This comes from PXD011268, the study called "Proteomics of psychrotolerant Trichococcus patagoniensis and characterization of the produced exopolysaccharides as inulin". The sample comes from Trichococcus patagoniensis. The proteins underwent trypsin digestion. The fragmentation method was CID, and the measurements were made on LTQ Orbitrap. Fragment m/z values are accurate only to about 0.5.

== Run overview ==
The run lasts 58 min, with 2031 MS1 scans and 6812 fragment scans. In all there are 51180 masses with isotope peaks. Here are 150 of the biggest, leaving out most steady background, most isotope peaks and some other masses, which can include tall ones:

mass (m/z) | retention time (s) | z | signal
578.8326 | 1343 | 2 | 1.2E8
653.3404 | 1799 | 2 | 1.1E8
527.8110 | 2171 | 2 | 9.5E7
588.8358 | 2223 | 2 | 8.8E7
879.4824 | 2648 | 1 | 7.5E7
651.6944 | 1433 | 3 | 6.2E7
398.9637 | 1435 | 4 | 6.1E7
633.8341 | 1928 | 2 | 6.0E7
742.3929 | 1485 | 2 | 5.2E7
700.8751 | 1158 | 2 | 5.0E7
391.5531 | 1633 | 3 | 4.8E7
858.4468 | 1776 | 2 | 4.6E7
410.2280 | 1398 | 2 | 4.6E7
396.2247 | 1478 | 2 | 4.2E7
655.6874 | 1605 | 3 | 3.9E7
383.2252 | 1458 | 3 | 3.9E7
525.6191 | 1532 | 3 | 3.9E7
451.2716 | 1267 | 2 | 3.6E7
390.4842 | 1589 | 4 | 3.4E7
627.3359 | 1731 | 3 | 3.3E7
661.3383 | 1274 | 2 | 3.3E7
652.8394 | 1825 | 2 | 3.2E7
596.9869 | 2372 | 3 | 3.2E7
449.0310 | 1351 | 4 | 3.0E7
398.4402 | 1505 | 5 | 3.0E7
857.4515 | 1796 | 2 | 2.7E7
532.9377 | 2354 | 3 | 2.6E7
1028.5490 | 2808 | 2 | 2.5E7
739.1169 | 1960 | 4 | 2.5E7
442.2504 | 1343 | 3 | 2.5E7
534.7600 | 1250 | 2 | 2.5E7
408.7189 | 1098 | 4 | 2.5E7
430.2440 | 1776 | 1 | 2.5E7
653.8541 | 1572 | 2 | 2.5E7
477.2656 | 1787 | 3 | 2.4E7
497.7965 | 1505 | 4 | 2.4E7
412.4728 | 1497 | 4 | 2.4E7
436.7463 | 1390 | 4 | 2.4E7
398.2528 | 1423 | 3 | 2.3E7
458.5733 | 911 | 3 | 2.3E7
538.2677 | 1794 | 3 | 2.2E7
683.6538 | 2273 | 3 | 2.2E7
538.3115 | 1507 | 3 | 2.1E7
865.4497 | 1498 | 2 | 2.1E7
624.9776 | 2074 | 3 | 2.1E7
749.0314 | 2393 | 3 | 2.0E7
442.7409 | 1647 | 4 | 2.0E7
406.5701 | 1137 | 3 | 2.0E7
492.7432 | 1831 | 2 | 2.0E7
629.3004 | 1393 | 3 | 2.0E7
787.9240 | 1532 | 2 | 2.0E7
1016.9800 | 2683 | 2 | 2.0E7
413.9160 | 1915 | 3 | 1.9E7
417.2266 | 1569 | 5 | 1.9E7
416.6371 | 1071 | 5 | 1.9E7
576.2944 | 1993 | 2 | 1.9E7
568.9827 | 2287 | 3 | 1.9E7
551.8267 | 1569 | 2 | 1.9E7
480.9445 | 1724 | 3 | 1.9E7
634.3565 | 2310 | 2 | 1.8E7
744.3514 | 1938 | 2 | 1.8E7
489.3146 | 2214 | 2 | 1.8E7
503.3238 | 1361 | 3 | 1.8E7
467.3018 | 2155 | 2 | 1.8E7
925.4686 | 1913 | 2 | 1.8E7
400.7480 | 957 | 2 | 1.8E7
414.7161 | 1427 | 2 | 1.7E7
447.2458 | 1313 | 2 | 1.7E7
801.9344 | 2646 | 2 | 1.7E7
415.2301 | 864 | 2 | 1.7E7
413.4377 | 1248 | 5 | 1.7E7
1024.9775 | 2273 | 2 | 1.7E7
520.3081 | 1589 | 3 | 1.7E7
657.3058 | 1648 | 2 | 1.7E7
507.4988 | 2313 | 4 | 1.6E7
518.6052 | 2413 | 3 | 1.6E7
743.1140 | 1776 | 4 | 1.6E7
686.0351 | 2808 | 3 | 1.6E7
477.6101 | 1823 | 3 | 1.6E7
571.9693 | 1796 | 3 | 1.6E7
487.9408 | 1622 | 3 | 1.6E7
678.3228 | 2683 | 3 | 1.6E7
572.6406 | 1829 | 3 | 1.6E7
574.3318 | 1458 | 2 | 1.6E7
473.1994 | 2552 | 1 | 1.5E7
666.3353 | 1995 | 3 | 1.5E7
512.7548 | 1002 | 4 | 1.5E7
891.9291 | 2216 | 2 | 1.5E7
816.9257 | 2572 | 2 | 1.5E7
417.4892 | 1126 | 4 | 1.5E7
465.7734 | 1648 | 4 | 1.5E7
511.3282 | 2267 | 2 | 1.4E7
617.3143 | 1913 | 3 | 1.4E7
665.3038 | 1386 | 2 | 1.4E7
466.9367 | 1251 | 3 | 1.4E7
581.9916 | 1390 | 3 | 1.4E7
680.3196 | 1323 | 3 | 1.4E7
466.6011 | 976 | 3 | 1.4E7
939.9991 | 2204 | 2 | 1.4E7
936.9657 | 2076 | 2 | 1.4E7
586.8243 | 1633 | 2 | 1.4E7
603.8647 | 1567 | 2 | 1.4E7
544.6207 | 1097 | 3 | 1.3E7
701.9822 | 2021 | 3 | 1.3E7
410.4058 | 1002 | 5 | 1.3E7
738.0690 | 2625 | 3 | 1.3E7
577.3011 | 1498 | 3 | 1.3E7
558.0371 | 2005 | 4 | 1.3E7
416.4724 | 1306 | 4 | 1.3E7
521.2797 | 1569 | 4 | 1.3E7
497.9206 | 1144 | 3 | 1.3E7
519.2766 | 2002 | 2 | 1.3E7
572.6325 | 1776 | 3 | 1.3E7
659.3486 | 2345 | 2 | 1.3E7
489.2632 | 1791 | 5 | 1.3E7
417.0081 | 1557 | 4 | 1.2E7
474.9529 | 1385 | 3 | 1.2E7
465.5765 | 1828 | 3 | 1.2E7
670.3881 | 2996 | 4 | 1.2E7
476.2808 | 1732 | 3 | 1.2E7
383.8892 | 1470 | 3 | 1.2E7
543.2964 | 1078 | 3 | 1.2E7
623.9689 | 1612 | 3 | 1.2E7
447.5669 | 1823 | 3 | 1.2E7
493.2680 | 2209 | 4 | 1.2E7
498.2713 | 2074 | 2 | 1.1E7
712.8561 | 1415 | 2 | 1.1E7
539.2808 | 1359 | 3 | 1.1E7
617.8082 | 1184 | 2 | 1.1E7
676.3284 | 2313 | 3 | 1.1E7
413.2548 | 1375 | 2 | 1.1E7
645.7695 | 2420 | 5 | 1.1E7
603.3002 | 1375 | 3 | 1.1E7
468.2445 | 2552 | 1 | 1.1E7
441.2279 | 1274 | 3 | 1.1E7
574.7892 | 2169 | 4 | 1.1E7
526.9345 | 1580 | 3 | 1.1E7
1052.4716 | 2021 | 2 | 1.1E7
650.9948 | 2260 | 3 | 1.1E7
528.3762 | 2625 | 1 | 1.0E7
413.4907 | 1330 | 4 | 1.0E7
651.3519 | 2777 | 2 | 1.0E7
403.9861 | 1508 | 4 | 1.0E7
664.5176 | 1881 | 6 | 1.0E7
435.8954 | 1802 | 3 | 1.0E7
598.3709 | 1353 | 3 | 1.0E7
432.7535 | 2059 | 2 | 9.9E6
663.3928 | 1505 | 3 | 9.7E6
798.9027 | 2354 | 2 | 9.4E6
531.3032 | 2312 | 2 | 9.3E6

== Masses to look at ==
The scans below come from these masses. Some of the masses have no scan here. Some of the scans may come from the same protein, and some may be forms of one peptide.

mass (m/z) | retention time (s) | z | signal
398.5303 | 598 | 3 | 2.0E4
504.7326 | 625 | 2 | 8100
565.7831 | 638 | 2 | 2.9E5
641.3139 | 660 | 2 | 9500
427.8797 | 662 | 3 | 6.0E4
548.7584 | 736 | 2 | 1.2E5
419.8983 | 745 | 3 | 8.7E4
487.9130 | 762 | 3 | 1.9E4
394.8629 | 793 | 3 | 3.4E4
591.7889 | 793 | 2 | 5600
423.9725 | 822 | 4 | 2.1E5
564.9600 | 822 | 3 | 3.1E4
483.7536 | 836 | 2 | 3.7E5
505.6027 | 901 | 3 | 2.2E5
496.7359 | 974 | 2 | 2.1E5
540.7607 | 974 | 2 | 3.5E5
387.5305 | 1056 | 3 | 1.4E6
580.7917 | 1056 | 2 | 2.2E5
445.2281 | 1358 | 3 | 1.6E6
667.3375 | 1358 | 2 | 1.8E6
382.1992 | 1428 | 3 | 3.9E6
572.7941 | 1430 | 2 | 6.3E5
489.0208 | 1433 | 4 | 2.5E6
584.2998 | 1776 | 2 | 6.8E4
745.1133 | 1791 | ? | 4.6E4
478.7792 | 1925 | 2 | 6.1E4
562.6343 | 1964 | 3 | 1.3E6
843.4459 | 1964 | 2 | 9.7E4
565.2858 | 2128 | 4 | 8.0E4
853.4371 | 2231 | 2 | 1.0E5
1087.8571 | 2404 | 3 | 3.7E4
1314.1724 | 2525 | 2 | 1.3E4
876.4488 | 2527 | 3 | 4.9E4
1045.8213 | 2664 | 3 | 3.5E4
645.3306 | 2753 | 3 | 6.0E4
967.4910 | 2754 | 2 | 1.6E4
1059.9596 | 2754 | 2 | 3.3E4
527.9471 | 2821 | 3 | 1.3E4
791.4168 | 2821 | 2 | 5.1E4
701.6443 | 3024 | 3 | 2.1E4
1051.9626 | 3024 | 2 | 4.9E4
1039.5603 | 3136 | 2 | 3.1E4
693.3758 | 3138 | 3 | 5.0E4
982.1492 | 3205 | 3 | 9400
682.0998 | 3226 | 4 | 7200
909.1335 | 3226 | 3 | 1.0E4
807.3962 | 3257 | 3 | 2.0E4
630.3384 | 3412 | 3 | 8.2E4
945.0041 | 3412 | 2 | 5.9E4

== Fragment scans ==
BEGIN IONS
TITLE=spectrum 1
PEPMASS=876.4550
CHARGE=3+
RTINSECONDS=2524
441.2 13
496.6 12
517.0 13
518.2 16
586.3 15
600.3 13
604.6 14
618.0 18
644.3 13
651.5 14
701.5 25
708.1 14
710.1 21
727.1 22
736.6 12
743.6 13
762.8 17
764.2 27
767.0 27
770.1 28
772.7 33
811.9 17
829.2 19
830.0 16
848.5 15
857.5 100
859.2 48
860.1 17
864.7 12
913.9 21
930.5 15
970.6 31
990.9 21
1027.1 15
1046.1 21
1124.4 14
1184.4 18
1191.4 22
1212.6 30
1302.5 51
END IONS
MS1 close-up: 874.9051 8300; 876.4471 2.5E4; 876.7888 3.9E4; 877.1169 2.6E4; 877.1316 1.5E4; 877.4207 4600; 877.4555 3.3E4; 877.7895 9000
Interpretation: M[Oxidation]VAAAGIDENTNVIEIGPGIGALTER (probable, 90%)
Source protein: Ribosomal RNA small subunit methyltransferase A (rsmA, A0A2T5IPB5)
Peak identities: 857.5 b(17)(2+); 1302.5 b(13); 772.7 b(15)(2+); 970.6 y(10); 1212.6 y(12); 770.1 y(15)(2+); 1191.4 y(24)(2+); 829.2 b(16)(2+); 518.2 y(4); 517.0 b(6)

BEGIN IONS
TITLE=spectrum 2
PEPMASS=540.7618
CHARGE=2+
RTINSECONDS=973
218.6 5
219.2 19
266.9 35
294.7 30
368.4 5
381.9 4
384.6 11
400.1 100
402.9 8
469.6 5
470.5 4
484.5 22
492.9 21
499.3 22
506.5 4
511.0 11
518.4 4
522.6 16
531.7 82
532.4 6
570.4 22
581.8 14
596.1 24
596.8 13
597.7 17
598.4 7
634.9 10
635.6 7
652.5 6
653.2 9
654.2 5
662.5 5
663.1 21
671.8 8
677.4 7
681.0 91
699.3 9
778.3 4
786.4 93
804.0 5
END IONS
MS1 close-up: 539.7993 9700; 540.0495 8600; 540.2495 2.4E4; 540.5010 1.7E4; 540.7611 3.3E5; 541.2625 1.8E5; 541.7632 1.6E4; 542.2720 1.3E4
Interpretation: YMSEAVPAGR (secure, 99%)
Source protein: Malonyl CoA-acyl carrier protein transacylase (C8U37_10976, A0A2T5IKG3)
Peak identities: 400.1 y(4); 786.4 y(8); 681.0 b(6); 531.7 precursor-H2O(2+); 266.9 a(2); 570.4 y(6); 499.3 y(5); 663.1 b(6)-H2O; 492.9 b(4)-H2O; 511.0 b(4); 699.3 y(7); 653.2 a(6); 778.3 b(7)

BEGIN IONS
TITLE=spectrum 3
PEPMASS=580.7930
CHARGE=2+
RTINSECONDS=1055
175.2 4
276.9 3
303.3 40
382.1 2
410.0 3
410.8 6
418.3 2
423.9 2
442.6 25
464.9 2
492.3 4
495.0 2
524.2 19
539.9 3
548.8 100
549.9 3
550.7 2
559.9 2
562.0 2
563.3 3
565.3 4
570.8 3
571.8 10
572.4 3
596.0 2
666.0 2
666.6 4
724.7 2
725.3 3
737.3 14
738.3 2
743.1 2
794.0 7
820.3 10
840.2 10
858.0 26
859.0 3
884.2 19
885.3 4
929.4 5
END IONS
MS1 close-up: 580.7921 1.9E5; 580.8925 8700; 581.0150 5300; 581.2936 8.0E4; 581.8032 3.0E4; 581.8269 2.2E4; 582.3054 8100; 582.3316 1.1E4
Interpretation: IYM[Oxidation]ATFDKR (secure, 99%)
Source protein: L-rhamnulose 1-phosphate aldolase (C8U37_110109, A0A2T5IK56)
Peak identities: 303.3 y(2); 442.6 y(7)(2+); 524.2 y(8)(2+); 884.2 y(7); 737.3 y(6); 571.8 precursor-H2O(2+); 840.2 b(7)-H2O; 565.3 y(4); 885.3 y(7) isotope; 175.2 y(1); 725.3 b(6)-H2O; 418.3 y(3); 738.3 y(6) isotope

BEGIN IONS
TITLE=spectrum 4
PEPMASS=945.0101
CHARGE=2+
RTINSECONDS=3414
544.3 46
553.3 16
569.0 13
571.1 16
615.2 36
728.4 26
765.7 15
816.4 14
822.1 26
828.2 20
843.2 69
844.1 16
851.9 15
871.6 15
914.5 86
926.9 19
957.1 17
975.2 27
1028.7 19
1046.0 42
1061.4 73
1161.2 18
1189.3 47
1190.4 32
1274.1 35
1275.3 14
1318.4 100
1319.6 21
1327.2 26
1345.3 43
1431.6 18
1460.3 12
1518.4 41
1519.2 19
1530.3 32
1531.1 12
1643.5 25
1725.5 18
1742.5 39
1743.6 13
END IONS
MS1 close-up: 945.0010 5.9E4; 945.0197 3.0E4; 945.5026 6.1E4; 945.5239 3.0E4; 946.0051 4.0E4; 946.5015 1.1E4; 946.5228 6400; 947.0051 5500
Interpretation: GEALSIEQFADLANALVK (secure, 99%)
Source protein: Ribosomal RNA small subunit methyltransferase A (rsmA, A0A2T5IPB5)
Peak identities: 1318.4 y(12); 914.5 y(9); 1061.4 y(10); 843.2 y(8); 1189.3 y(11); 544.3 y(5); 1345.3 b(13); 1046.0 b(10); 1518.4 y(14); 1742.5 b(17); 615.2 y(6); 1190.4 y(11) isotope; 1530.3 b(15); 975.2 b(9); 728.4 y(7); 1327.2 b(13)-H2O; 1643.5 b(16); 1319.6 y(12) isotope; 828.2 b(8); 1161.2 b(11); 1725.5 b(17)-NH3; 1431.6 y(13); 957.1 b(9)-H2O; 571.1 b(6); 844.1 y(8) isotope; 851.9 y(16)(2+); 816.4 y(15)(2+); 1743.6 b(17) isotope; 1531.1 b(15) isotope

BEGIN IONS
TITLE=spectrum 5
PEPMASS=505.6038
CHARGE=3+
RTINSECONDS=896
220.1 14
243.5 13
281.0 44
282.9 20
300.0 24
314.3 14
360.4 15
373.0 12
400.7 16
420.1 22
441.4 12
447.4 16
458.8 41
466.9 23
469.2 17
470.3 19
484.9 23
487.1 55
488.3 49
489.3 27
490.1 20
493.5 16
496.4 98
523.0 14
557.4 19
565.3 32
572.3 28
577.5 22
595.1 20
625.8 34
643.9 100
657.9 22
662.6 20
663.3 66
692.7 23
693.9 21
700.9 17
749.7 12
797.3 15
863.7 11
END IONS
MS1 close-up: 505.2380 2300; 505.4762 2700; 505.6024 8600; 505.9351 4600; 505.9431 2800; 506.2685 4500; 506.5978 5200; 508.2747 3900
Interpretation: unidentified

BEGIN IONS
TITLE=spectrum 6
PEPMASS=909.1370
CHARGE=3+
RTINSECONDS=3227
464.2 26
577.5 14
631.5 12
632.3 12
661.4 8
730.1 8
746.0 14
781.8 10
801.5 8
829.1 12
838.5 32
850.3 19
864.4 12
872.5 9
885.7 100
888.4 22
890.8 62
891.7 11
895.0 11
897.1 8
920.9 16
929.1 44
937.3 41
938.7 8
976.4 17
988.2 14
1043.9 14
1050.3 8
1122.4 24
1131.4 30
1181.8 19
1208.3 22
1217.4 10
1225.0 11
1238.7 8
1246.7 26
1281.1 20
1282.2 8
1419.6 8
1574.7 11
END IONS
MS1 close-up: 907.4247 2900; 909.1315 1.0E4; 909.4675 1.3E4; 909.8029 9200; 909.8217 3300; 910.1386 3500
Interpretation: IYTALVEGEIKNDAGTISSWLTESK (secure, 99%)
Source protein: Pseudouridine synthase (C8U37_12715, A0A2T5I9Y5)
Peak identities: 937.3 y(8); 838.5 b(16)(2+); 1131.4 b(21)(2+); 464.2 y(4); 1246.7 b(23)(2+); 1122.4 b(21)-H2O(2+); 1281.1 b(24)-H2O(2+); 850.3 y(7); 976.4 b(9); 746.0 y(14)-H2O(2+); 577.5 y(5); 631.5 y(12)-H2O(2+); 1574.7 b(15); 1225.0 y(23)(2+); 895.0 b(17)(2+); 1217.4 b(11); 938.7 b(18)(2+); 661.4 b(6); 1050.3 y(9)

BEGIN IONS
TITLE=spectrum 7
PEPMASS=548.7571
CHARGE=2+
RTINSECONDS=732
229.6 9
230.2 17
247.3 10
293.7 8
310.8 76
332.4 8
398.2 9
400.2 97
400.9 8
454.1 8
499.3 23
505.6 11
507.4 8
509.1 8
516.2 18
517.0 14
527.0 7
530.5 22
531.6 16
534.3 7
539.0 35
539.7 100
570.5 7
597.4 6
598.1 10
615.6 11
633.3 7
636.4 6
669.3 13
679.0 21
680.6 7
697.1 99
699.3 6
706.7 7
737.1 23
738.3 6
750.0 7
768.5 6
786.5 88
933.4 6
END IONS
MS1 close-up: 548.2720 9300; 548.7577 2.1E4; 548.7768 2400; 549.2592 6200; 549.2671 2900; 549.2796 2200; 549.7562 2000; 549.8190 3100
Compared with scan 2, the neutral mass is about 15.99 Da heavier. Recurring here: that scan's y(4), y(5), y(7) and y(8). Shifted by that mass: that scan's b(4) to 527.0, b(6) to 697.1.
Interpretation: YM[Oxidation]SEAVPAGR (secure, 99%)
Source protein: Malonyl CoA-acyl carrier protein transacylase (C8U37_10976, A0A2T5IKG3)
Peak identities: 539.7 precursor-H2O(2+); 697.1 b(6); 400.2 y(4); 786.5 y(8); 310.8 b(2); 499.3 y(5); 669.3 a(6); 598.1 b(5); 398.2 b(3); 509.1 b(4)-H2O; 527.0 b(4); 699.3 y(7); 933.4 y(9); 768.5 y(8)-H2O

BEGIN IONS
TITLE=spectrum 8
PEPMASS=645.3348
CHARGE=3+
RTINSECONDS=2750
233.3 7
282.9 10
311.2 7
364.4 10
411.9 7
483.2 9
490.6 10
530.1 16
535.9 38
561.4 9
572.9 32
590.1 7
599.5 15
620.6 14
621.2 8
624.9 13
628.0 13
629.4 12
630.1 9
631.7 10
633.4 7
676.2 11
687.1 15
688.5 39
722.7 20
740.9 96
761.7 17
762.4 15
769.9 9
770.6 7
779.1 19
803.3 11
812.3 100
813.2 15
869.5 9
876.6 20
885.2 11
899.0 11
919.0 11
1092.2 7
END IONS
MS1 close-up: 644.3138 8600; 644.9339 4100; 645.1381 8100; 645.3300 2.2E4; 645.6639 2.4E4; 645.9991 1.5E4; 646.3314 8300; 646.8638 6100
Interpretation: YFTFLSKEEIDALTEK (secure, 99%)
Source protein: Tyrosine--tRNA ligase (tyrS, A0A2T5IPC6)
Peak identities: 812.3 y(14)(2+); 688.5 y(12)(2+); 572.9 b(9)(2+); 722.7 b(12)(2+); 676.2 y(6); 631.7 y(11)(2+); 869.5 b(7)-H2O; 561.4 y(5); 630.1 b(10)(2+); 311.2 b(2)

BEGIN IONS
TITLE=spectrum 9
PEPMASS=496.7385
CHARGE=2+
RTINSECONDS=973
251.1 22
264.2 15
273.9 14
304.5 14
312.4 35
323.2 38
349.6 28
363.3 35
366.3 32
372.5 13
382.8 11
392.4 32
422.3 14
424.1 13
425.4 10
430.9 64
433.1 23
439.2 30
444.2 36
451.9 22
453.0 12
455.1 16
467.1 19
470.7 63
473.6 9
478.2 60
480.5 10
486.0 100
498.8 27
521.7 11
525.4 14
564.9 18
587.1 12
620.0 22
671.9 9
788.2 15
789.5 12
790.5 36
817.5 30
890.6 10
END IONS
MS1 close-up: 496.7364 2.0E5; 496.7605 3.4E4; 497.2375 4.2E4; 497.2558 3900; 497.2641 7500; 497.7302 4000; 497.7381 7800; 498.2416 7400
Interpretation: MAAVMNAER (probable, 95%)
Source protein: Malonyl CoA-acyl carrier protein transacylase (C8U37_10976, A0A2T5IKG3)
Peak identities: 790.5 y(7); 273.9 b(3)

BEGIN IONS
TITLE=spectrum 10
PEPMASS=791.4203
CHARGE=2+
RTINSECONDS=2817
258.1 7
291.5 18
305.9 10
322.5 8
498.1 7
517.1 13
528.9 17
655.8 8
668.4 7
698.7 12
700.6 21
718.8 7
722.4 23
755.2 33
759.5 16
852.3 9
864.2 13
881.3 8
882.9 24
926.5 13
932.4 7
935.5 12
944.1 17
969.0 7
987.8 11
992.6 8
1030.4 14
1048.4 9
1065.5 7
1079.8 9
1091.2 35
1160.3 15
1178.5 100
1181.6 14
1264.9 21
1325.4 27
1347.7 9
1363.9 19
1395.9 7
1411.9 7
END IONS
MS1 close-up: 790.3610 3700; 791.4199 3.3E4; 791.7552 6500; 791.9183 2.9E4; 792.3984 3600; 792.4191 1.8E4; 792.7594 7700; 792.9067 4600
Interpretation: ANAFSFNEAISLVAK (secure, 99%)
Source protein: Malonyl CoA-acyl carrier protein transacylase (C8U37_10976, A0A2T5IKG3)
Peak identities: 1178.5 y(11); 1091.2 y(10); 1325.4 y(12); 944.1 y(9); 1160.3 y(11)-H2O; 517.1 y(5); 864.2 b(8)-NH3; 698.7 y(13)(2+); 1048.4 b(10)-NH3; 881.3 b(8)

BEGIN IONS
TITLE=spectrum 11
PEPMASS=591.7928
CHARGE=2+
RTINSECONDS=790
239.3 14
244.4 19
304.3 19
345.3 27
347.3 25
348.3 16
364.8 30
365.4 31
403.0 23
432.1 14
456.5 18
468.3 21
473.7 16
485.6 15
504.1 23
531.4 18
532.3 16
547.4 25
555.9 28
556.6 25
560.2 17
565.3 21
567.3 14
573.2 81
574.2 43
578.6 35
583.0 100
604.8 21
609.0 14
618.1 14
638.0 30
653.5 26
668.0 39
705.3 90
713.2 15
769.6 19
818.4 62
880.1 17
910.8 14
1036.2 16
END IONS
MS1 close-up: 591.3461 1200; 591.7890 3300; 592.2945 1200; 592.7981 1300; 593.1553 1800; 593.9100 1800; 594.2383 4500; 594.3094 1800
Interpretation: NSYLSADERK (secure, 99%)
Source protein: Pantothenate synthetase (panC, A0A2T5IRB6)
Peak identities: 583.0 precursor-H2O(2+); 705.3 y(6); 818.4 y(7); 365.4 b(3); 347.3 b(3)-H2O; 547.4 y(4); 565.3 b(5); 432.1 y(3); 618.1 y(5) or b(6)-H2O

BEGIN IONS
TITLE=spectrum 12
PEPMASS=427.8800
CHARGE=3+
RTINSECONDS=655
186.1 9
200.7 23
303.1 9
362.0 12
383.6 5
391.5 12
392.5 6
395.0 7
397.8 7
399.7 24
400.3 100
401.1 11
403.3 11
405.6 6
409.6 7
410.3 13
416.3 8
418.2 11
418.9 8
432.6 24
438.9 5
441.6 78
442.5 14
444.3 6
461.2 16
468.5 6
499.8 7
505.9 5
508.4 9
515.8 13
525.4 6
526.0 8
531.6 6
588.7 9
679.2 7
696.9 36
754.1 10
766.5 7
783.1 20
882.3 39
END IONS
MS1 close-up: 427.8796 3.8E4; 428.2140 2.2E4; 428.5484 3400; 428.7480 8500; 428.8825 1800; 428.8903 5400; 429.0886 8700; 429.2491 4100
Interpretation: GKYM[Oxidation]SEAVPAGR (probable, 90%)
Source protein: Malonyl CoA-acyl carrier protein transacylase (C8U37_10976, A0A2T5IKG3)
Peak identities: 400.3 y(4); 441.6 b(8)(2+); 882.3 b(8); 432.6 b(8)-H2O(2+); 200.7 y(4)(2+); 303.1 y(3); 186.1 b(2); 526.0 b(10)(2+)

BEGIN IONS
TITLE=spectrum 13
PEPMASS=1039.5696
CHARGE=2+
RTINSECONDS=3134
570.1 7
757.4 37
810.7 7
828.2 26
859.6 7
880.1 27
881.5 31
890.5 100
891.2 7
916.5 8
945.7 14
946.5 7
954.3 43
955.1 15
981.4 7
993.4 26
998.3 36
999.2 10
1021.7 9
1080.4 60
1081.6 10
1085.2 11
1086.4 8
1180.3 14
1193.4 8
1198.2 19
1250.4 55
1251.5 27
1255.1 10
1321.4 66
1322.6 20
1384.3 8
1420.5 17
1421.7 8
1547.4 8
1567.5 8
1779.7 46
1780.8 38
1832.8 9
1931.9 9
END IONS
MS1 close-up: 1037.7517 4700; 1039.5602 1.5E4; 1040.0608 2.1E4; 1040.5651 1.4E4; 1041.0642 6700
Interpretation: GIQPDFVAGLSLGEYTALVK (secure, 99%)
Source protein: Malonyl CoA-acyl carrier protein transacylase (C8U37_10976, A0A2T5IKG3)
Peak identities: 890.5 y(17)(2+); 1321.4 y(13); 1080.4 y(10); 1250.4 y(12); 1779.7 y(17); 954.3 y(18)(2+); 1780.8 y(17) isotope; 757.4 b(7); 998.3 b(10); 881.5 y(17)-H2O(2+); 1251.5 y(12) isotope; 880.1 y(8); 828.2 b(8); 993.4 y(9); 1322.6 y(13) isotope; 1198.2 b(12); 1420.5 y(14); 1180.3 b(12)-H2O; 1085.2 b(11); 999.2 b(10) isotope; 1931.9 b(19); 1832.8 b(18); 1567.5 y(15); 1193.4 y(11); 1384.3 b(14); 1547.4 b(15); 1421.7 y(14) isotope; 981.4 b(10)-NH3

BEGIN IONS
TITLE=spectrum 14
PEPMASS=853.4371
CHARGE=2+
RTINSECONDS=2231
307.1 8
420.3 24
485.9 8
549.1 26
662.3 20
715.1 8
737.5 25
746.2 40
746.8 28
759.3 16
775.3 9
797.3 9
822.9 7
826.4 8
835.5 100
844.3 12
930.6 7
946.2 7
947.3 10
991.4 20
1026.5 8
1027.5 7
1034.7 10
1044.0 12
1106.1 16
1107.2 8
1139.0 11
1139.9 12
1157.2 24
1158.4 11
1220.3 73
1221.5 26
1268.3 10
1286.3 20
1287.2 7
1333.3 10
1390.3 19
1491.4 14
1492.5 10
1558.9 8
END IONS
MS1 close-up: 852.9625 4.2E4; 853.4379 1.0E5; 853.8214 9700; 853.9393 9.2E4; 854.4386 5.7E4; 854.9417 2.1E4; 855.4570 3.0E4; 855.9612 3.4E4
Interpretation: ITTGINDSELLELC[Carbamidomethyl]K (secure, 99%)
Source protein: L-rhamnulose 1-phosphate aldolase (C8U37_110109, A0A2T5IK56)
Peak identities: 1220.3 y(10); 746.2 y(13)(2+); 549.1 y(4); 1221.5 y(10) isotope; 420.3 y(3); 1157.2 b(11); 991.4 y(8); 1286.3 b(12); 662.3 y(5); 1390.3 y(12); 1106.1 y(9); 1491.4 y(13); 844.3 precursor-H2O(2+); 1158.4 b(11) isotope; 1492.5 y(13) isotope; 1268.3 b(12)-H2O; 1333.3 y(11); 775.3 y(6); 485.9 b(5); 1107.2 y(9) isotope; 715.1 b(7); 307.1 y(2); 1287.2 b(12) isotope

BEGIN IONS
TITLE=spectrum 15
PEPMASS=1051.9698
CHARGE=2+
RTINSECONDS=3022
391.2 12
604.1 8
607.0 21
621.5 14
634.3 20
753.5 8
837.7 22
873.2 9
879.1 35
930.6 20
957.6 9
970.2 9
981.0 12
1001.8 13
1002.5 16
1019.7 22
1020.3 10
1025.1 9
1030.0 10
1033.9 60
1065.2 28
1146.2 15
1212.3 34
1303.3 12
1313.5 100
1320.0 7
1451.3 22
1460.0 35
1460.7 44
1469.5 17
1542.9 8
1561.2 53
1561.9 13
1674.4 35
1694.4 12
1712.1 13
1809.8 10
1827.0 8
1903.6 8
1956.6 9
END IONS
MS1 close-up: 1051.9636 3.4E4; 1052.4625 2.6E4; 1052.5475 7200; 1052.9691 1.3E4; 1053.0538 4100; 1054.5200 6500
Interpretation: ELGELTFTM[Oxidation]WNMGWDEK (secure, 99%)
Source protein: L-rhamnulose 1-phosphate aldolase (C8U37_110109, A0A2T5IK56)
Peak identities: 1313.5 y(10); 1561.2 y(12); 1460.7 y(11); 879.1 y(7); 1674.4 y(13); 1212.3 y(9); 1065.2 y(8); 1451.3 b(12)-H2O; 837.7 y(13)(2+); 607.0 y(9)(2+); 634.3 y(5); 930.6 y(15)(2+); 1469.5 b(12); 391.2 y(3); 1694.4 b(14)-H2O; 1809.8 b(15)-H2O; 1020.3 b(9)-H2O; 1956.6 b(16); 873.2 b(8)-H2O

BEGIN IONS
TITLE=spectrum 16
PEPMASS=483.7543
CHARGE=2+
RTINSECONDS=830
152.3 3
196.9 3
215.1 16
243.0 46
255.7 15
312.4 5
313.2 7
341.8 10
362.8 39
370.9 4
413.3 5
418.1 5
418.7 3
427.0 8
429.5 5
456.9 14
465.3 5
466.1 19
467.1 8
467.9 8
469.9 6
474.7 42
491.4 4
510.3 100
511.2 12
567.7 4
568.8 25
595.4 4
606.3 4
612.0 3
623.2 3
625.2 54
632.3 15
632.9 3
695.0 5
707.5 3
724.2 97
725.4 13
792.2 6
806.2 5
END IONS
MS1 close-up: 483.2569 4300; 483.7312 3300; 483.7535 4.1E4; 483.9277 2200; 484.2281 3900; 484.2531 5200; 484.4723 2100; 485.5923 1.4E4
Interpretation: LEVDPTHR (secure, 99%)
Source protein: L-rhamnulose 1-phosphate aldolase (C8U37_110109, A0A2T5IK56)
Peak identities: 510.3 y(4); 724.2 y(6); 625.2 y(5); 243.0 b(2); 474.7 precursor-H2O(2+); 362.8 y(6)(2+); 215.1 a(2); 255.7 y(4)(2+); 456.9 b(4); 725.4 y(6) isotope; 511.2 y(4) isotope; 341.8 b(3); 313.2 y(5)(2+); 792.2 b(7)

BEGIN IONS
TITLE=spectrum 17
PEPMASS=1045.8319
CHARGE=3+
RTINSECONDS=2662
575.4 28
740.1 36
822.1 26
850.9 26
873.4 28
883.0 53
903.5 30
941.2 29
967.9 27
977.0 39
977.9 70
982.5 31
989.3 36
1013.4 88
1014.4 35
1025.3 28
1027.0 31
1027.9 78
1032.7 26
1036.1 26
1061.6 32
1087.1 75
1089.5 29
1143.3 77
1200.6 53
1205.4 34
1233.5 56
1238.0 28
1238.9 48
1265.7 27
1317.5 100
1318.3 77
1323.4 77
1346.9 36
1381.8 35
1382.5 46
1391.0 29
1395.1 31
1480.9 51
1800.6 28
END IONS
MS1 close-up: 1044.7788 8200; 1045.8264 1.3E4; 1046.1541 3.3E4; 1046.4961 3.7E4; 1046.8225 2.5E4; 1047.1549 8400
Interpretation: ATAFVYSGQGAQYFGM[Oxidation]GQELYNEYAVVR (uncertain, 60%); alternatively another sequence or form (uncertain, 40%)
Source protein: Malonyl CoA-acyl carrier protein transacylase (C8U37_10976, A0A2T5IKG3), if the peptide is right
Peak identities: 1013.4 y(8); 1143.3 b(21)(2+); 1323.4 y(23)(2+); 977.9 y(16)(2+); 1200.6 b(22)(2+); 1480.9 b(27)(2+); 1382.5 b(25)(2+); 1346.9 b(24)(2+); 1014.4 y(8) isotope; 982.5 b(10); 941.2 b(18)(2+)

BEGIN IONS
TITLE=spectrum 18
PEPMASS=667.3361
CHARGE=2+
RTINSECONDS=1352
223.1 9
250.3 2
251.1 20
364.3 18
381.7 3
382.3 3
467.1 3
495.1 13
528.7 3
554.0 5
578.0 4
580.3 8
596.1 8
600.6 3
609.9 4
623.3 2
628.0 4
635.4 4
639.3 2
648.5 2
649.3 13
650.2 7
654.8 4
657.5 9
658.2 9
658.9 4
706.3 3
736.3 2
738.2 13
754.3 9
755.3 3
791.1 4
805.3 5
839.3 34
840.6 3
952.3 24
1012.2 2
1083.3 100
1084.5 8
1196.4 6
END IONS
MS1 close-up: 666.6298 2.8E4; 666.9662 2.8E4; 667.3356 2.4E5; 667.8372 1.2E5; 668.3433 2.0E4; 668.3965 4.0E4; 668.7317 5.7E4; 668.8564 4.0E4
Interpretation: HIMITASGSNFR (secure, 99%)
Source protein: L-rhamnulose 1-phosphate aldolase (C8U37_110109, A0A2T5IK56)
Peak identities: 1083.3 y(10); 839.3 y(8); 952.3 y(9); 251.1 b(2); 364.3 b(3)-H2O; 738.2 y(7); 649.3 b(6)-H2O or y(6)-H2O; 495.1 b(4); 754.3 b(7); 658.2 precursor-H2O(2+); 223.1 a(2); 596.1 b(5); 1084.5 y(10) isotope; 580.3 y(5); 1196.4 y(11); 578.0 b(5)-H2O; 467.1 a(4); 755.3 b(7) isotope; 382.3 b(3); 1012.2 b(10); 736.3 b(7)-H2O; 639.3 a(6)

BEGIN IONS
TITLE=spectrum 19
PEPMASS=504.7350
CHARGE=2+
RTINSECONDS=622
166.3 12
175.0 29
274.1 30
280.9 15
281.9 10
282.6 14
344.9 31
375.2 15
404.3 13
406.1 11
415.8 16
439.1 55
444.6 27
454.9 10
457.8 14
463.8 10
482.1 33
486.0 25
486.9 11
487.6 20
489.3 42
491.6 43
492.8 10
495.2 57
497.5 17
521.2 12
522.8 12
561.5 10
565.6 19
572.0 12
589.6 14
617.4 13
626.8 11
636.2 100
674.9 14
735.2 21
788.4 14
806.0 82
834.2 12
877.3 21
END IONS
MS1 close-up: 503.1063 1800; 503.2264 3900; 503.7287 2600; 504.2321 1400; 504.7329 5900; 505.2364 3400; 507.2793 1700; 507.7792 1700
Interpretation: MAAVM[Oxidation]NAER (secure, 99%)
Source protein: Malonyl CoA-acyl carrier protein transacylase (C8U37_10976, A0A2T5IKG3)
Peak identities: 636.2 y(5); 806.0 y(7); 495.2 precursor-H2O(2+); 439.1 y(8)(2+); 489.3 y(4); 274.1 b(3); 175.0 y(1) or a(2); 735.2 y(6); 877.3 y(8); 375.2 y(3); 834.2 b(8)

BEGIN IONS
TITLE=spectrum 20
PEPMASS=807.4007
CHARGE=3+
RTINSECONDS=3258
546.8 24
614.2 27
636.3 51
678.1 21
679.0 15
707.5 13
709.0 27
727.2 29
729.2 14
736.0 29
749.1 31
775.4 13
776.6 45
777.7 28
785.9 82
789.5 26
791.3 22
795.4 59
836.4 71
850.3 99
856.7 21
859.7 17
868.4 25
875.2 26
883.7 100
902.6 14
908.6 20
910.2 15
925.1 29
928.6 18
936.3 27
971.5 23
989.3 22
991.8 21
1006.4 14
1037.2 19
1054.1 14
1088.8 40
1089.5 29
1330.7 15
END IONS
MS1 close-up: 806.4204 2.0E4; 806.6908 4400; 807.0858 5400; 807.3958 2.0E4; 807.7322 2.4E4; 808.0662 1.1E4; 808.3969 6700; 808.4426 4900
Interpretation: EALEELSEEVREGVTLSEAMAK (probable, 90%)
Source protein: Type IV pilus assembly protein PilC (C8U37_102106, A0A2T5IQB3)
Peak identities: 850.3 y(8); 785.9 b(14)(2+); 836.4 b(15)(2+); 636.3 y(6); 749.1 y(7); 925.1 y(17)(2+); 727.2 b(13)-H2O(2+); 936.3 b(17)(2+); 868.4 y(16)(2+); 989.3 y(18)(2+) or y(10)-NH3; 991.8 b(18)-H2O(2+); 1054.1 y(19)(2+); 1006.4 y(10)

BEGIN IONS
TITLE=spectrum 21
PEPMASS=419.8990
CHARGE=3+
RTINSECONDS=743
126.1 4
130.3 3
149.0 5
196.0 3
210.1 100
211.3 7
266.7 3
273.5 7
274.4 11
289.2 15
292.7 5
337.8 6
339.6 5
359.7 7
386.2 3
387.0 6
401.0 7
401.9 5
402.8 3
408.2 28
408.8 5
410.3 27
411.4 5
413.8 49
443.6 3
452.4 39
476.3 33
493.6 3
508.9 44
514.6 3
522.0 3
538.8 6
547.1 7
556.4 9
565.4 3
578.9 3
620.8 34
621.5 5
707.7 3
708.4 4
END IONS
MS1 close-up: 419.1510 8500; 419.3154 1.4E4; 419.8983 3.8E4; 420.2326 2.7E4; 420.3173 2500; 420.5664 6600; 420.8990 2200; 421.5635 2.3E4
Interpretation: QLLANGEKDAAK (secure, 99%)
Source protein: Pantothenate synthetase (panC, A0A2T5IRB6)
Peak identities: 413.8 precursor-H2O(3+); 508.9 y(10)(2+); 452.4 y(9)(2+); 476.3 b(9)-H2O(2+); 289.2 y(3); 556.4 b(11)(2+) or y(11)-H2O(2+); 359.7 y(7)(2+); 708.4 b(7)-H2O; 386.2 y(4)-H2O; 565.4 y(11)(2+)

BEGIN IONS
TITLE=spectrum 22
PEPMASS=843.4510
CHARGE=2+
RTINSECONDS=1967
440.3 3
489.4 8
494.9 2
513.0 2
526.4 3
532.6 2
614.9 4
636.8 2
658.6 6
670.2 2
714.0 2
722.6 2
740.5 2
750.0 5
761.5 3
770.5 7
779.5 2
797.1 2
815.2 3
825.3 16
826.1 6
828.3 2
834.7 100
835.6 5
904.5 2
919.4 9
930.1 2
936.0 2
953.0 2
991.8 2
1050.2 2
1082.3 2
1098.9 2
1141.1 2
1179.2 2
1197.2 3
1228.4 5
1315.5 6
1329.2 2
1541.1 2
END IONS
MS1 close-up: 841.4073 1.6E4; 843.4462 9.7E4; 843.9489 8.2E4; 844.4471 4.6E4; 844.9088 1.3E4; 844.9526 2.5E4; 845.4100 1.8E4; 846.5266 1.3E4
Interpretation: QIESPVLWEDSVRK (secure, 99%)
Source protein: Malonyl CoA-acyl carrier protein transacylase (C8U37_10976, A0A2T5IKG3)
Peak identities: 834.7 precursor-H2O(2+); 919.4 y(7); 1315.5 y(11); 1228.4 y(10); 614.9 y(10)(2+); 1197.2 b(10); 779.5 y(13)(2+)

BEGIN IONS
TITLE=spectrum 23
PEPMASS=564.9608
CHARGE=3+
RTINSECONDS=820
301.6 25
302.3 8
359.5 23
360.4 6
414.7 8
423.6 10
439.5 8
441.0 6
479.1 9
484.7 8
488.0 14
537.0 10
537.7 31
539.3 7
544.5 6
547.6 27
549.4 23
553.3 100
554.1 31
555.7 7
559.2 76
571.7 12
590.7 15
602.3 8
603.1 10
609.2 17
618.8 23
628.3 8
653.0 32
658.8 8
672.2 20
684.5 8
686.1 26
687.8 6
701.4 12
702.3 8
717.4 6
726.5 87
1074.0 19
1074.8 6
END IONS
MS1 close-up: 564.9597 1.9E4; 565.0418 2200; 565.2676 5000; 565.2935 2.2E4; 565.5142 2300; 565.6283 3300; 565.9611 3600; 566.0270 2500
Interpretation: QLSQYVKEDNKANR (secure, 99%)
Source protein: Pseudouridine synthase (C8U37_12715, A0A2T5I9Y5)
Peak identities: 726.5 y(12)(2+); 559.2 precursor-H2O(3+); 537.7 y(9)(2+); 618.8 y(10)(2+); 488.0 y(8)(2+); 701.4 b(6)-H2O; 423.6 y(7)(2+); 658.8 b(11)-NH3(2+) or b(11)-H2O(2+); 602.3 y(5); 414.7 y(7)-H2O(2+); 484.7 y(12)(3+); 717.4 y(6)

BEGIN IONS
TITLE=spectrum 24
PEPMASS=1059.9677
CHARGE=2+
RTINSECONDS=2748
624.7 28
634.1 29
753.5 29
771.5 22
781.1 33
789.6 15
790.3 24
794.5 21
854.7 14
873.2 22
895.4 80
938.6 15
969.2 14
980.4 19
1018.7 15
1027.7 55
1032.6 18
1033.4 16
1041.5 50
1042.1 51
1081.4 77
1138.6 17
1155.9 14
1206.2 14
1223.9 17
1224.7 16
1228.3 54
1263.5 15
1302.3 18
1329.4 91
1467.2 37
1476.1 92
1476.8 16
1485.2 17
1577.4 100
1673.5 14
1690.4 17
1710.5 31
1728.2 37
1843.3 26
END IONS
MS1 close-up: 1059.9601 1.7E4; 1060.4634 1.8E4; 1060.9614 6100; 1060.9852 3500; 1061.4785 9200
Compared with scan 15, the neutral mass is about 16.00 Da heavier. Shared peaks include scan 15's y(5). Moved by the same mass: scan 15's b(12) to 1485.2, y(7) to 895.4, y(8) to 1081.4, y(9) to 1228.3, y(10) to 1329.4.
Interpretation: ELGELTFTM[Oxidation]WNM[Oxidation]GWDEK (secure, 99%)
Source protein: L-rhamnulose 1-phosphate aldolase (C8U37_110109, A0A2T5IK56)
Peak identities: 1577.4 y(12); 1476.1 y(11); 1329.4 y(10); 895.4 y(7); 1081.4 y(8); 1228.3 y(9); 781.1 y(6); 1710.5 b(14)-H2O; 634.1 y(5); 790.3 b(7); 873.2 b(8)-H2O; 1690.4 y(13); 1485.2 b(12); 789.6 y(12)(2+); 938.6 y(15)(2+); 1673.5 y(13)-NH3; 1206.2 b(10)-H2O

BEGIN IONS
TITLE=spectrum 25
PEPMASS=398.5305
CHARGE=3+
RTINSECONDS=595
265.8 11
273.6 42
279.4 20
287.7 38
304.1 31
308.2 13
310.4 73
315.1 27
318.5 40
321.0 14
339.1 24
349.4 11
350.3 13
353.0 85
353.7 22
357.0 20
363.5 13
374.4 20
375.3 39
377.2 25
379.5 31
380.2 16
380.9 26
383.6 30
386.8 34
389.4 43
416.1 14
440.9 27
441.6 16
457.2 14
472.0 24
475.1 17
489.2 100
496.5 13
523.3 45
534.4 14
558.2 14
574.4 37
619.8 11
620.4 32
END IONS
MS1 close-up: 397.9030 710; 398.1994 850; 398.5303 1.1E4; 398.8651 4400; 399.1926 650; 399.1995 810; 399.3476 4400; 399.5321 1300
Interpretation: GKM[Oxidation]AAVMNAER (secure, 98%)
Source protein: Malonyl CoA-acyl carrier protein transacylase (C8U37_10976, A0A2T5IKG3)
Peak identities: 489.2 y(4); 375.3 y(3); 287.7 b(6)(2+); 574.4 b(6); 620.4 y(5)

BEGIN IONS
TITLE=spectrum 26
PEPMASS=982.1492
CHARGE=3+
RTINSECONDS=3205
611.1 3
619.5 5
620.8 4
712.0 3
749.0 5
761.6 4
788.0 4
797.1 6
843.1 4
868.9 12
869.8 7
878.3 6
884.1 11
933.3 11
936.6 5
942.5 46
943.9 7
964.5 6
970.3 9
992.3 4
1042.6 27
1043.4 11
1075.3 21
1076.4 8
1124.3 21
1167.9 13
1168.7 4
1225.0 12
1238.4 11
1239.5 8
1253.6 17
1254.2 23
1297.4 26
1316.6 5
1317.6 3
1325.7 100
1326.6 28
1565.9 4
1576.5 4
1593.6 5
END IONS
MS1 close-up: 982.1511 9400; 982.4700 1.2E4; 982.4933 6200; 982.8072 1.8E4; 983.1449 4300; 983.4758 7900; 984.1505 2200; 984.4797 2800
Interpretation: FFGSGDSYTVFGDAAAIYPFLEENKAK (secure, 99%)
Source protein: 2,3,4,5-tetrahydropyridine-2,6-dicarboxylate N-acetyltransferase (dapH, A0A2T5I8U8)
Peak identities: 1325.7 y(25)(2+); 942.5 y(17)(2+); 1042.6 y(19)(2+); 1297.4 y(24)(2+); 1075.3 y(9); 1124.3 y(20)(2+); 1253.6 y(23)(2+); 1167.9 y(21)(2+); 1225.0 y(22)(2+); 868.9 y(16)(2+); 884.1 y(25)(3+); 1043.4 b(10)-H2O; 933.3 y(26)(3+) or y(17)-H2O(2+); 1238.4 y(10); 1076.4 y(9) isotope; 1239.5 y(10) isotope; 797.1 b(16)(2+); 1593.6 b(16); 1316.6 y(25)-H2O(2+); 761.6 b(15)(2+); 843.1 b(8)-H2O; 611.1 b(6); 712.0 y(12)(2+)

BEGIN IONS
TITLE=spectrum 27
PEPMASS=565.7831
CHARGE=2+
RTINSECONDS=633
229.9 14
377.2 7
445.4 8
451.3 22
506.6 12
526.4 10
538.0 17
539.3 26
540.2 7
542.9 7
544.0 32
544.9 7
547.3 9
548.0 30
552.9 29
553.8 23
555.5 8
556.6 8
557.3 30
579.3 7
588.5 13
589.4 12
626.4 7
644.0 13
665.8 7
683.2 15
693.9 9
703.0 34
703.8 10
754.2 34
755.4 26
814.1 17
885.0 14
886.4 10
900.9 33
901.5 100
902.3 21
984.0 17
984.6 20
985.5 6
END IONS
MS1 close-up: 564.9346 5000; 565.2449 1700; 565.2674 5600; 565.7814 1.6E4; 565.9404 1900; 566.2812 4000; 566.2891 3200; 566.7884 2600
Interpretation: TQFANHDAVK (secure, 99%)
Source protein: L-rhamnulose 1-phosphate aldolase (C8U37_110109, A0A2T5IK56)
Peak identities: 901.5 y(8); 754.2 y(7); 544.0 b(5)-H2O; 451.3 y(8)(2+); 902.3 y(8) isotope; 814.1 b(7); 683.2 y(6); 229.9 b(2); 377.2 b(3)

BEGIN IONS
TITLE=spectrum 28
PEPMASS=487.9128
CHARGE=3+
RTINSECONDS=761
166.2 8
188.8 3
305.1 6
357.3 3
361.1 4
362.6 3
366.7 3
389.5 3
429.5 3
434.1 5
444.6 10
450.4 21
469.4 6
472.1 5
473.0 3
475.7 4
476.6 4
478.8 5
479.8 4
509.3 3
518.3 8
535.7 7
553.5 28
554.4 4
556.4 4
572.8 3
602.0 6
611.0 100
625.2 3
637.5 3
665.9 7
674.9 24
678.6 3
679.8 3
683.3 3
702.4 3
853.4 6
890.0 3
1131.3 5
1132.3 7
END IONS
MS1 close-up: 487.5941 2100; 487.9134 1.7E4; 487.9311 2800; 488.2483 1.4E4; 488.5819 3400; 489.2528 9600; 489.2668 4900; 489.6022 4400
Interpretation: IKDHVMEYDRR (secure, 99%)
Source protein: 2,3,4,5-tetrahydropyridine-2,6-dicarboxylate N-acetyltransferase (dapH, A0A2T5I8U8)
Peak identities: 611.0 y(9)(2+); 553.5 y(8)(2+); 674.9 y(10)(2+); 450.4 y(10)(3+); 444.6 y(10)-H2O(3+) or y(10)-NH3(3+); 166.2 y(2)(2+); 853.4 b(7); 1131.3 b(9); 362.6 b(6)(2+); 357.3 b(3)

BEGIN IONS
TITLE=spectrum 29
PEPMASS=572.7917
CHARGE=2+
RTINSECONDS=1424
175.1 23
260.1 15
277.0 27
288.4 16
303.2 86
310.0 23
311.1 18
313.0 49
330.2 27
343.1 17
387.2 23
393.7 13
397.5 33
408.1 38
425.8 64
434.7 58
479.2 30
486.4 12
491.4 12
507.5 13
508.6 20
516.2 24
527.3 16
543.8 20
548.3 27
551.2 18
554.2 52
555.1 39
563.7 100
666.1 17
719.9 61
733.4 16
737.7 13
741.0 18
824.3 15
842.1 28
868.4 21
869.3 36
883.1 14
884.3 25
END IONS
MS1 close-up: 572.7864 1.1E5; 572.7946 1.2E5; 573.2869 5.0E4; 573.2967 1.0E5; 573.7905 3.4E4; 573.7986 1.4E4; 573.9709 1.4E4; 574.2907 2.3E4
Compared with scan 3, the neutral mass is about 16.00 Da lighter. Shared peaks include scan 3's y(1) and y(2). Shifted by that mass, divided by the ion's charge: scan 3's y(7) to 868.4, y(7)(2+) to 434.7, y(8)(2+) to 516.2.
Interpretation: IYMATFDKR (probable, 90%)
Source protein: L-rhamnulose 1-phosphate aldolase (C8U37_110109, A0A2T5IK56)
Peak identities: 563.7 precursor-H2O(2+); 303.2 y(2); 434.7 y(7)(2+); 408.1 b(3); 479.2 b(4); 548.3 y(4)-NH3; 277.0 b(2); 516.2 y(8)(2+); 175.1 y(1); 868.4 y(7); 824.3 b(7)-H2O

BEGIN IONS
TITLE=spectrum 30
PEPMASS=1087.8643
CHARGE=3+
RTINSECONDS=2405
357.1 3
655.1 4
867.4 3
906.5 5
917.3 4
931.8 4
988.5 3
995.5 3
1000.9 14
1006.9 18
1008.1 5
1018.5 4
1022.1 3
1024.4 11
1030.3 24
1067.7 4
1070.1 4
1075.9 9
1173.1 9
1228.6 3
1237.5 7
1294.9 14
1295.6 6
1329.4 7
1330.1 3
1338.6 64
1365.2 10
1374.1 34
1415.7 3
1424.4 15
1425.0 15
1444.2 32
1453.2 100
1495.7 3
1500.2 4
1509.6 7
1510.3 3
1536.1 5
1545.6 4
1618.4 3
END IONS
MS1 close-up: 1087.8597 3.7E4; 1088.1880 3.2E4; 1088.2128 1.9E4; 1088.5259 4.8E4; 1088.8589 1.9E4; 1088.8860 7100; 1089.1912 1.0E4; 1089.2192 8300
Interpretation: TAAIGTASDENAALLENDFVYQTDAYKQNK (probable, 90%)
Source protein: Iron complex transport system substrate-binding protein (C8U37_101140, A0A2T5IR66)
Peak identities: 1453.2 y(26)(2+); 1338.6 y(23)(2+); 1374.1 y(24)(2+); 1444.2 y(26)-H2O(2+); 1006.9 y(27)(3+); 1424.4 y(25)(2+); 1000.9 y(27)-H2O(3+); 1294.9 y(22)(2+); 1365.2 y(24)-H2O(2+); 1173.1 y(20)(2+); 1237.5 y(21)(2+); 1509.6 y(27)(2+); 931.8 y(15)(2+); 917.3 b(10); 1545.6 y(28)(2+); 1415.7 y(25)-H2O(2+); 988.5 y(16)(2+); 867.4 y(14)(2+); 357.1 b(4); 1228.6 y(21)-H2O(2+)

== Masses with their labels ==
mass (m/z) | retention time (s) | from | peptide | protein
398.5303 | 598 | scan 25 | GKM[Oxidation]AAVMNAER | Malonyl CoA-acyl carrier protein transacylase (A0A2T5IKG3)
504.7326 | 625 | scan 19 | MAAVM[Oxidation]NAER | Malonyl CoA-acyl carrier protein transacylase (A0A2T5IKG3)
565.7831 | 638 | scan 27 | TQFANHDAVK | L-rhamnulose 1-phosphate aldolase (A0A2T5IK56)
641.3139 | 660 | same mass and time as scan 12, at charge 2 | GKYM[Oxidation]SEAVPAGR | Malonyl CoA-acyl carrier protein transacylase (A0A2T5IKG3)
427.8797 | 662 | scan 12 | GKYM[Oxidation]SEAVPAGR | Malonyl CoA-acyl carrier protein transacylase (A0A2T5IKG3)
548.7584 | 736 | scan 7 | YM[Oxidation]SEAVPAGR | Malonyl CoA-acyl carrier protein transacylase (A0A2T5IKG3)
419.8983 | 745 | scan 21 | QLLANGEKDAAK | panC
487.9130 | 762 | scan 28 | IKDHVMEYDRR | dapH
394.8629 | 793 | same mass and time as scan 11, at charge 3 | NSYLSADERK | panC
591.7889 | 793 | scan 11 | NSYLSADERK | panC
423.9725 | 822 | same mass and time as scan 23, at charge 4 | QLSQYVKEDNKANR | Pseudouridine synthase (A0A2T5I9Y5)
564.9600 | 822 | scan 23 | QLSQYVKEDNKANR | Pseudouridine synthase (A0A2T5I9Y5)
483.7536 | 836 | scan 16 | LEVDPTHR | L-rhamnulose 1-phosphate aldolase (A0A2T5IK56)
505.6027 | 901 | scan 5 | no label | -
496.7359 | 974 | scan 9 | MAAVMNAER | Malonyl CoA-acyl carrier protein transacylase (A0A2T5IKG3)
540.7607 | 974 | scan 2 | YMSEAVPAGR | Malonyl CoA-acyl carrier protein transacylase (A0A2T5IKG3)
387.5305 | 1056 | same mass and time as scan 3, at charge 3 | IYM[Oxidation]ATFDKR | L-rhamnulose 1-phosphate aldolase (A0A2T5IK56)
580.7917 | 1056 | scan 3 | IYM[Oxidation]ATFDKR | L-rhamnulose 1-phosphate aldolase (A0A2T5IK56)
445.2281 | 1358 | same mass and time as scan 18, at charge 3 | HIMITASGSNFR | L-rhamnulose 1-phosphate aldolase (A0A2T5IK56)
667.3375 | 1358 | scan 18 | HIMITASGSNFR | L-rhamnulose 1-phosphate aldolase (A0A2T5IK56)
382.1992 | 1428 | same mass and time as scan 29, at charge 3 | IYMATFDKR | L-rhamnulose 1-phosphate aldolase (A0A2T5IK56)
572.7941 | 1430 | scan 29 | IYMATFDKR | L-rhamnulose 1-phosphate aldolase (A0A2T5IK56)
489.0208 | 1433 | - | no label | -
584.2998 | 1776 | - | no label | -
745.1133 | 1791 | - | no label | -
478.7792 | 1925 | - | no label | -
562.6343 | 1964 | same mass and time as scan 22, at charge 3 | QIESPVLWEDSVRK | Malonyl CoA-acyl carrier protein transacylase (A0A2T5IKG3)
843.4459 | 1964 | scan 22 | QIESPVLWEDSVRK | Malonyl CoA-acyl carrier protein transacylase (A0A2T5IKG3)
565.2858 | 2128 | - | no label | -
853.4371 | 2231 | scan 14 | ITTGINDSELLELC[Carbamidomethyl]K | L-rhamnulose 1-phosphate aldolase (A0A2T5IK56)
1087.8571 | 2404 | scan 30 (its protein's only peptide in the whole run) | TAAIGTASDENAALLENDFVYQTDAYKQNK | Iron complex transport system substrate-binding protein (A0A2T5IR66) (rests on one peptide)
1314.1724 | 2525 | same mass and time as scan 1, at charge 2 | M[Oxidation]VAAAGIDENTNVIEIGPGIGALTER | rsmA
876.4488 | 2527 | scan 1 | M[Oxidation]VAAAGIDENTNVIEIGPGIGALTER | rsmA
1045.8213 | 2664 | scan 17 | ATAFVYSGQGAQYFGM[Oxidation]GQELYNEYAVVR (uncertain) | Malonyl CoA-acyl carrier protein transacylase (A0A2T5IKG3), if the peptide is right
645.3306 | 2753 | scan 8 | YFTFLSKEEIDALTEK | tyrS
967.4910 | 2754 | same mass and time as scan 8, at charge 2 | YFTFLSKEEIDALTEK | tyrS
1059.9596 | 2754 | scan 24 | ELGELTFTM[Oxidation]WNM[Oxidation]GWDEK | L-rhamnulose 1-phosphate aldolase (A0A2T5IK56)
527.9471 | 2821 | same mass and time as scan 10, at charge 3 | ANAFSFNEAISLVAK | Malonyl CoA-acyl carrier protein transacylase (A0A2T5IKG3)
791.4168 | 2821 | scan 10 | ANAFSFNEAISLVAK | Malonyl CoA-acyl carrier protein transacylase (A0A2T5IKG3)
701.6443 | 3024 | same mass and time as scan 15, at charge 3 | ELGELTFTM[Oxidation]WNMGWDEK | L-rhamnulose 1-phosphate aldolase (A0A2T5IK56)
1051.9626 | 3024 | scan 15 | ELGELTFTM[Oxidation]WNMGWDEK | L-rhamnulose 1-phosphate aldolase (A0A2T5IK56)
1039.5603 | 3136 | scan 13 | GIQPDFVAGLSLGEYTALVK | Malonyl CoA-acyl carrier protein transacylase (A0A2T5IKG3)
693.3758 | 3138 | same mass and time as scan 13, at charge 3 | GIQPDFVAGLSLGEYTALVK | Malonyl CoA-acyl carrier protein transacylase (A0A2T5IKG3)
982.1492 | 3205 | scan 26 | FFGSGDSYTVFGDAAAIYPFLEENKAK | dapH
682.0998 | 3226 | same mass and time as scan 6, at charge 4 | IYTALVEGEIKNDAGTISSWLTESK | Pseudouridine synthase (A0A2T5I9Y5)
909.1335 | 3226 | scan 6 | IYTALVEGEIKNDAGTISSWLTESK | Pseudouridine synthase (A0A2T5I9Y5)
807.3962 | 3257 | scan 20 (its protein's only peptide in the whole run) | EALEELSEEVREGVTLSEAMAK | Type IV pilus assembly protein PilC (A0A2T5IQB3) (rests on one peptide)
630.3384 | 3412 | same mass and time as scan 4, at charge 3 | GEALSIEQFADLANALVK | rsmA
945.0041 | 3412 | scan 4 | GEALSIEQFADLANALVK | rsmA

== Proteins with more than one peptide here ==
- Scans 1 and 4: 2 peptides of Ribosomal RNA small subunit methyltransferase A (rsmA, A0A2T5IPB5). These scans cover residues 45-70 and 277-294 of its 299 residues.
- Scans 2, 7, 9, 10, 12, 13, 19, 22 and 25: 7 peptides of Malonyl CoA-acyl carrier protein transacylase (C8U37_10976, A0A2T5IKG3). These scans cover residues 79-113, 115-137 and 246-259 of its 308 residues. Scan 17 may belong here too.
- Scans 3, 14, 15, 16, 18, 24, 27 and 29: 6 peptides of L-rhamnulose 1-phosphate aldolase (C8U37_110109, A0A2T5IK56). These scans cover residues 2-28, 67-78, 125-132 and 232-255 of its 268 residues.
- Scans 6 and 23: 2 peptides of Pseudouridine synthase (C8U37_12715, A0A2T5I9Y5). These scans cover residues 139-152 and 191-215 of its 319 residues.
- Scans 11 and 21: 2 peptides of Pantothenate synthetase (panC, A0A2T5IRB6). These scans cover residues 188-197 and 211-222 of its 280 residues.
- Scans 26 and 28: 2 peptides of 2,3,4,5-tetrahydropyridine-2,6-dicarboxylate N-acetyltransferase (dapH, A0A2T5I8U8). These scans cover residues 43-80 of its 237 residues.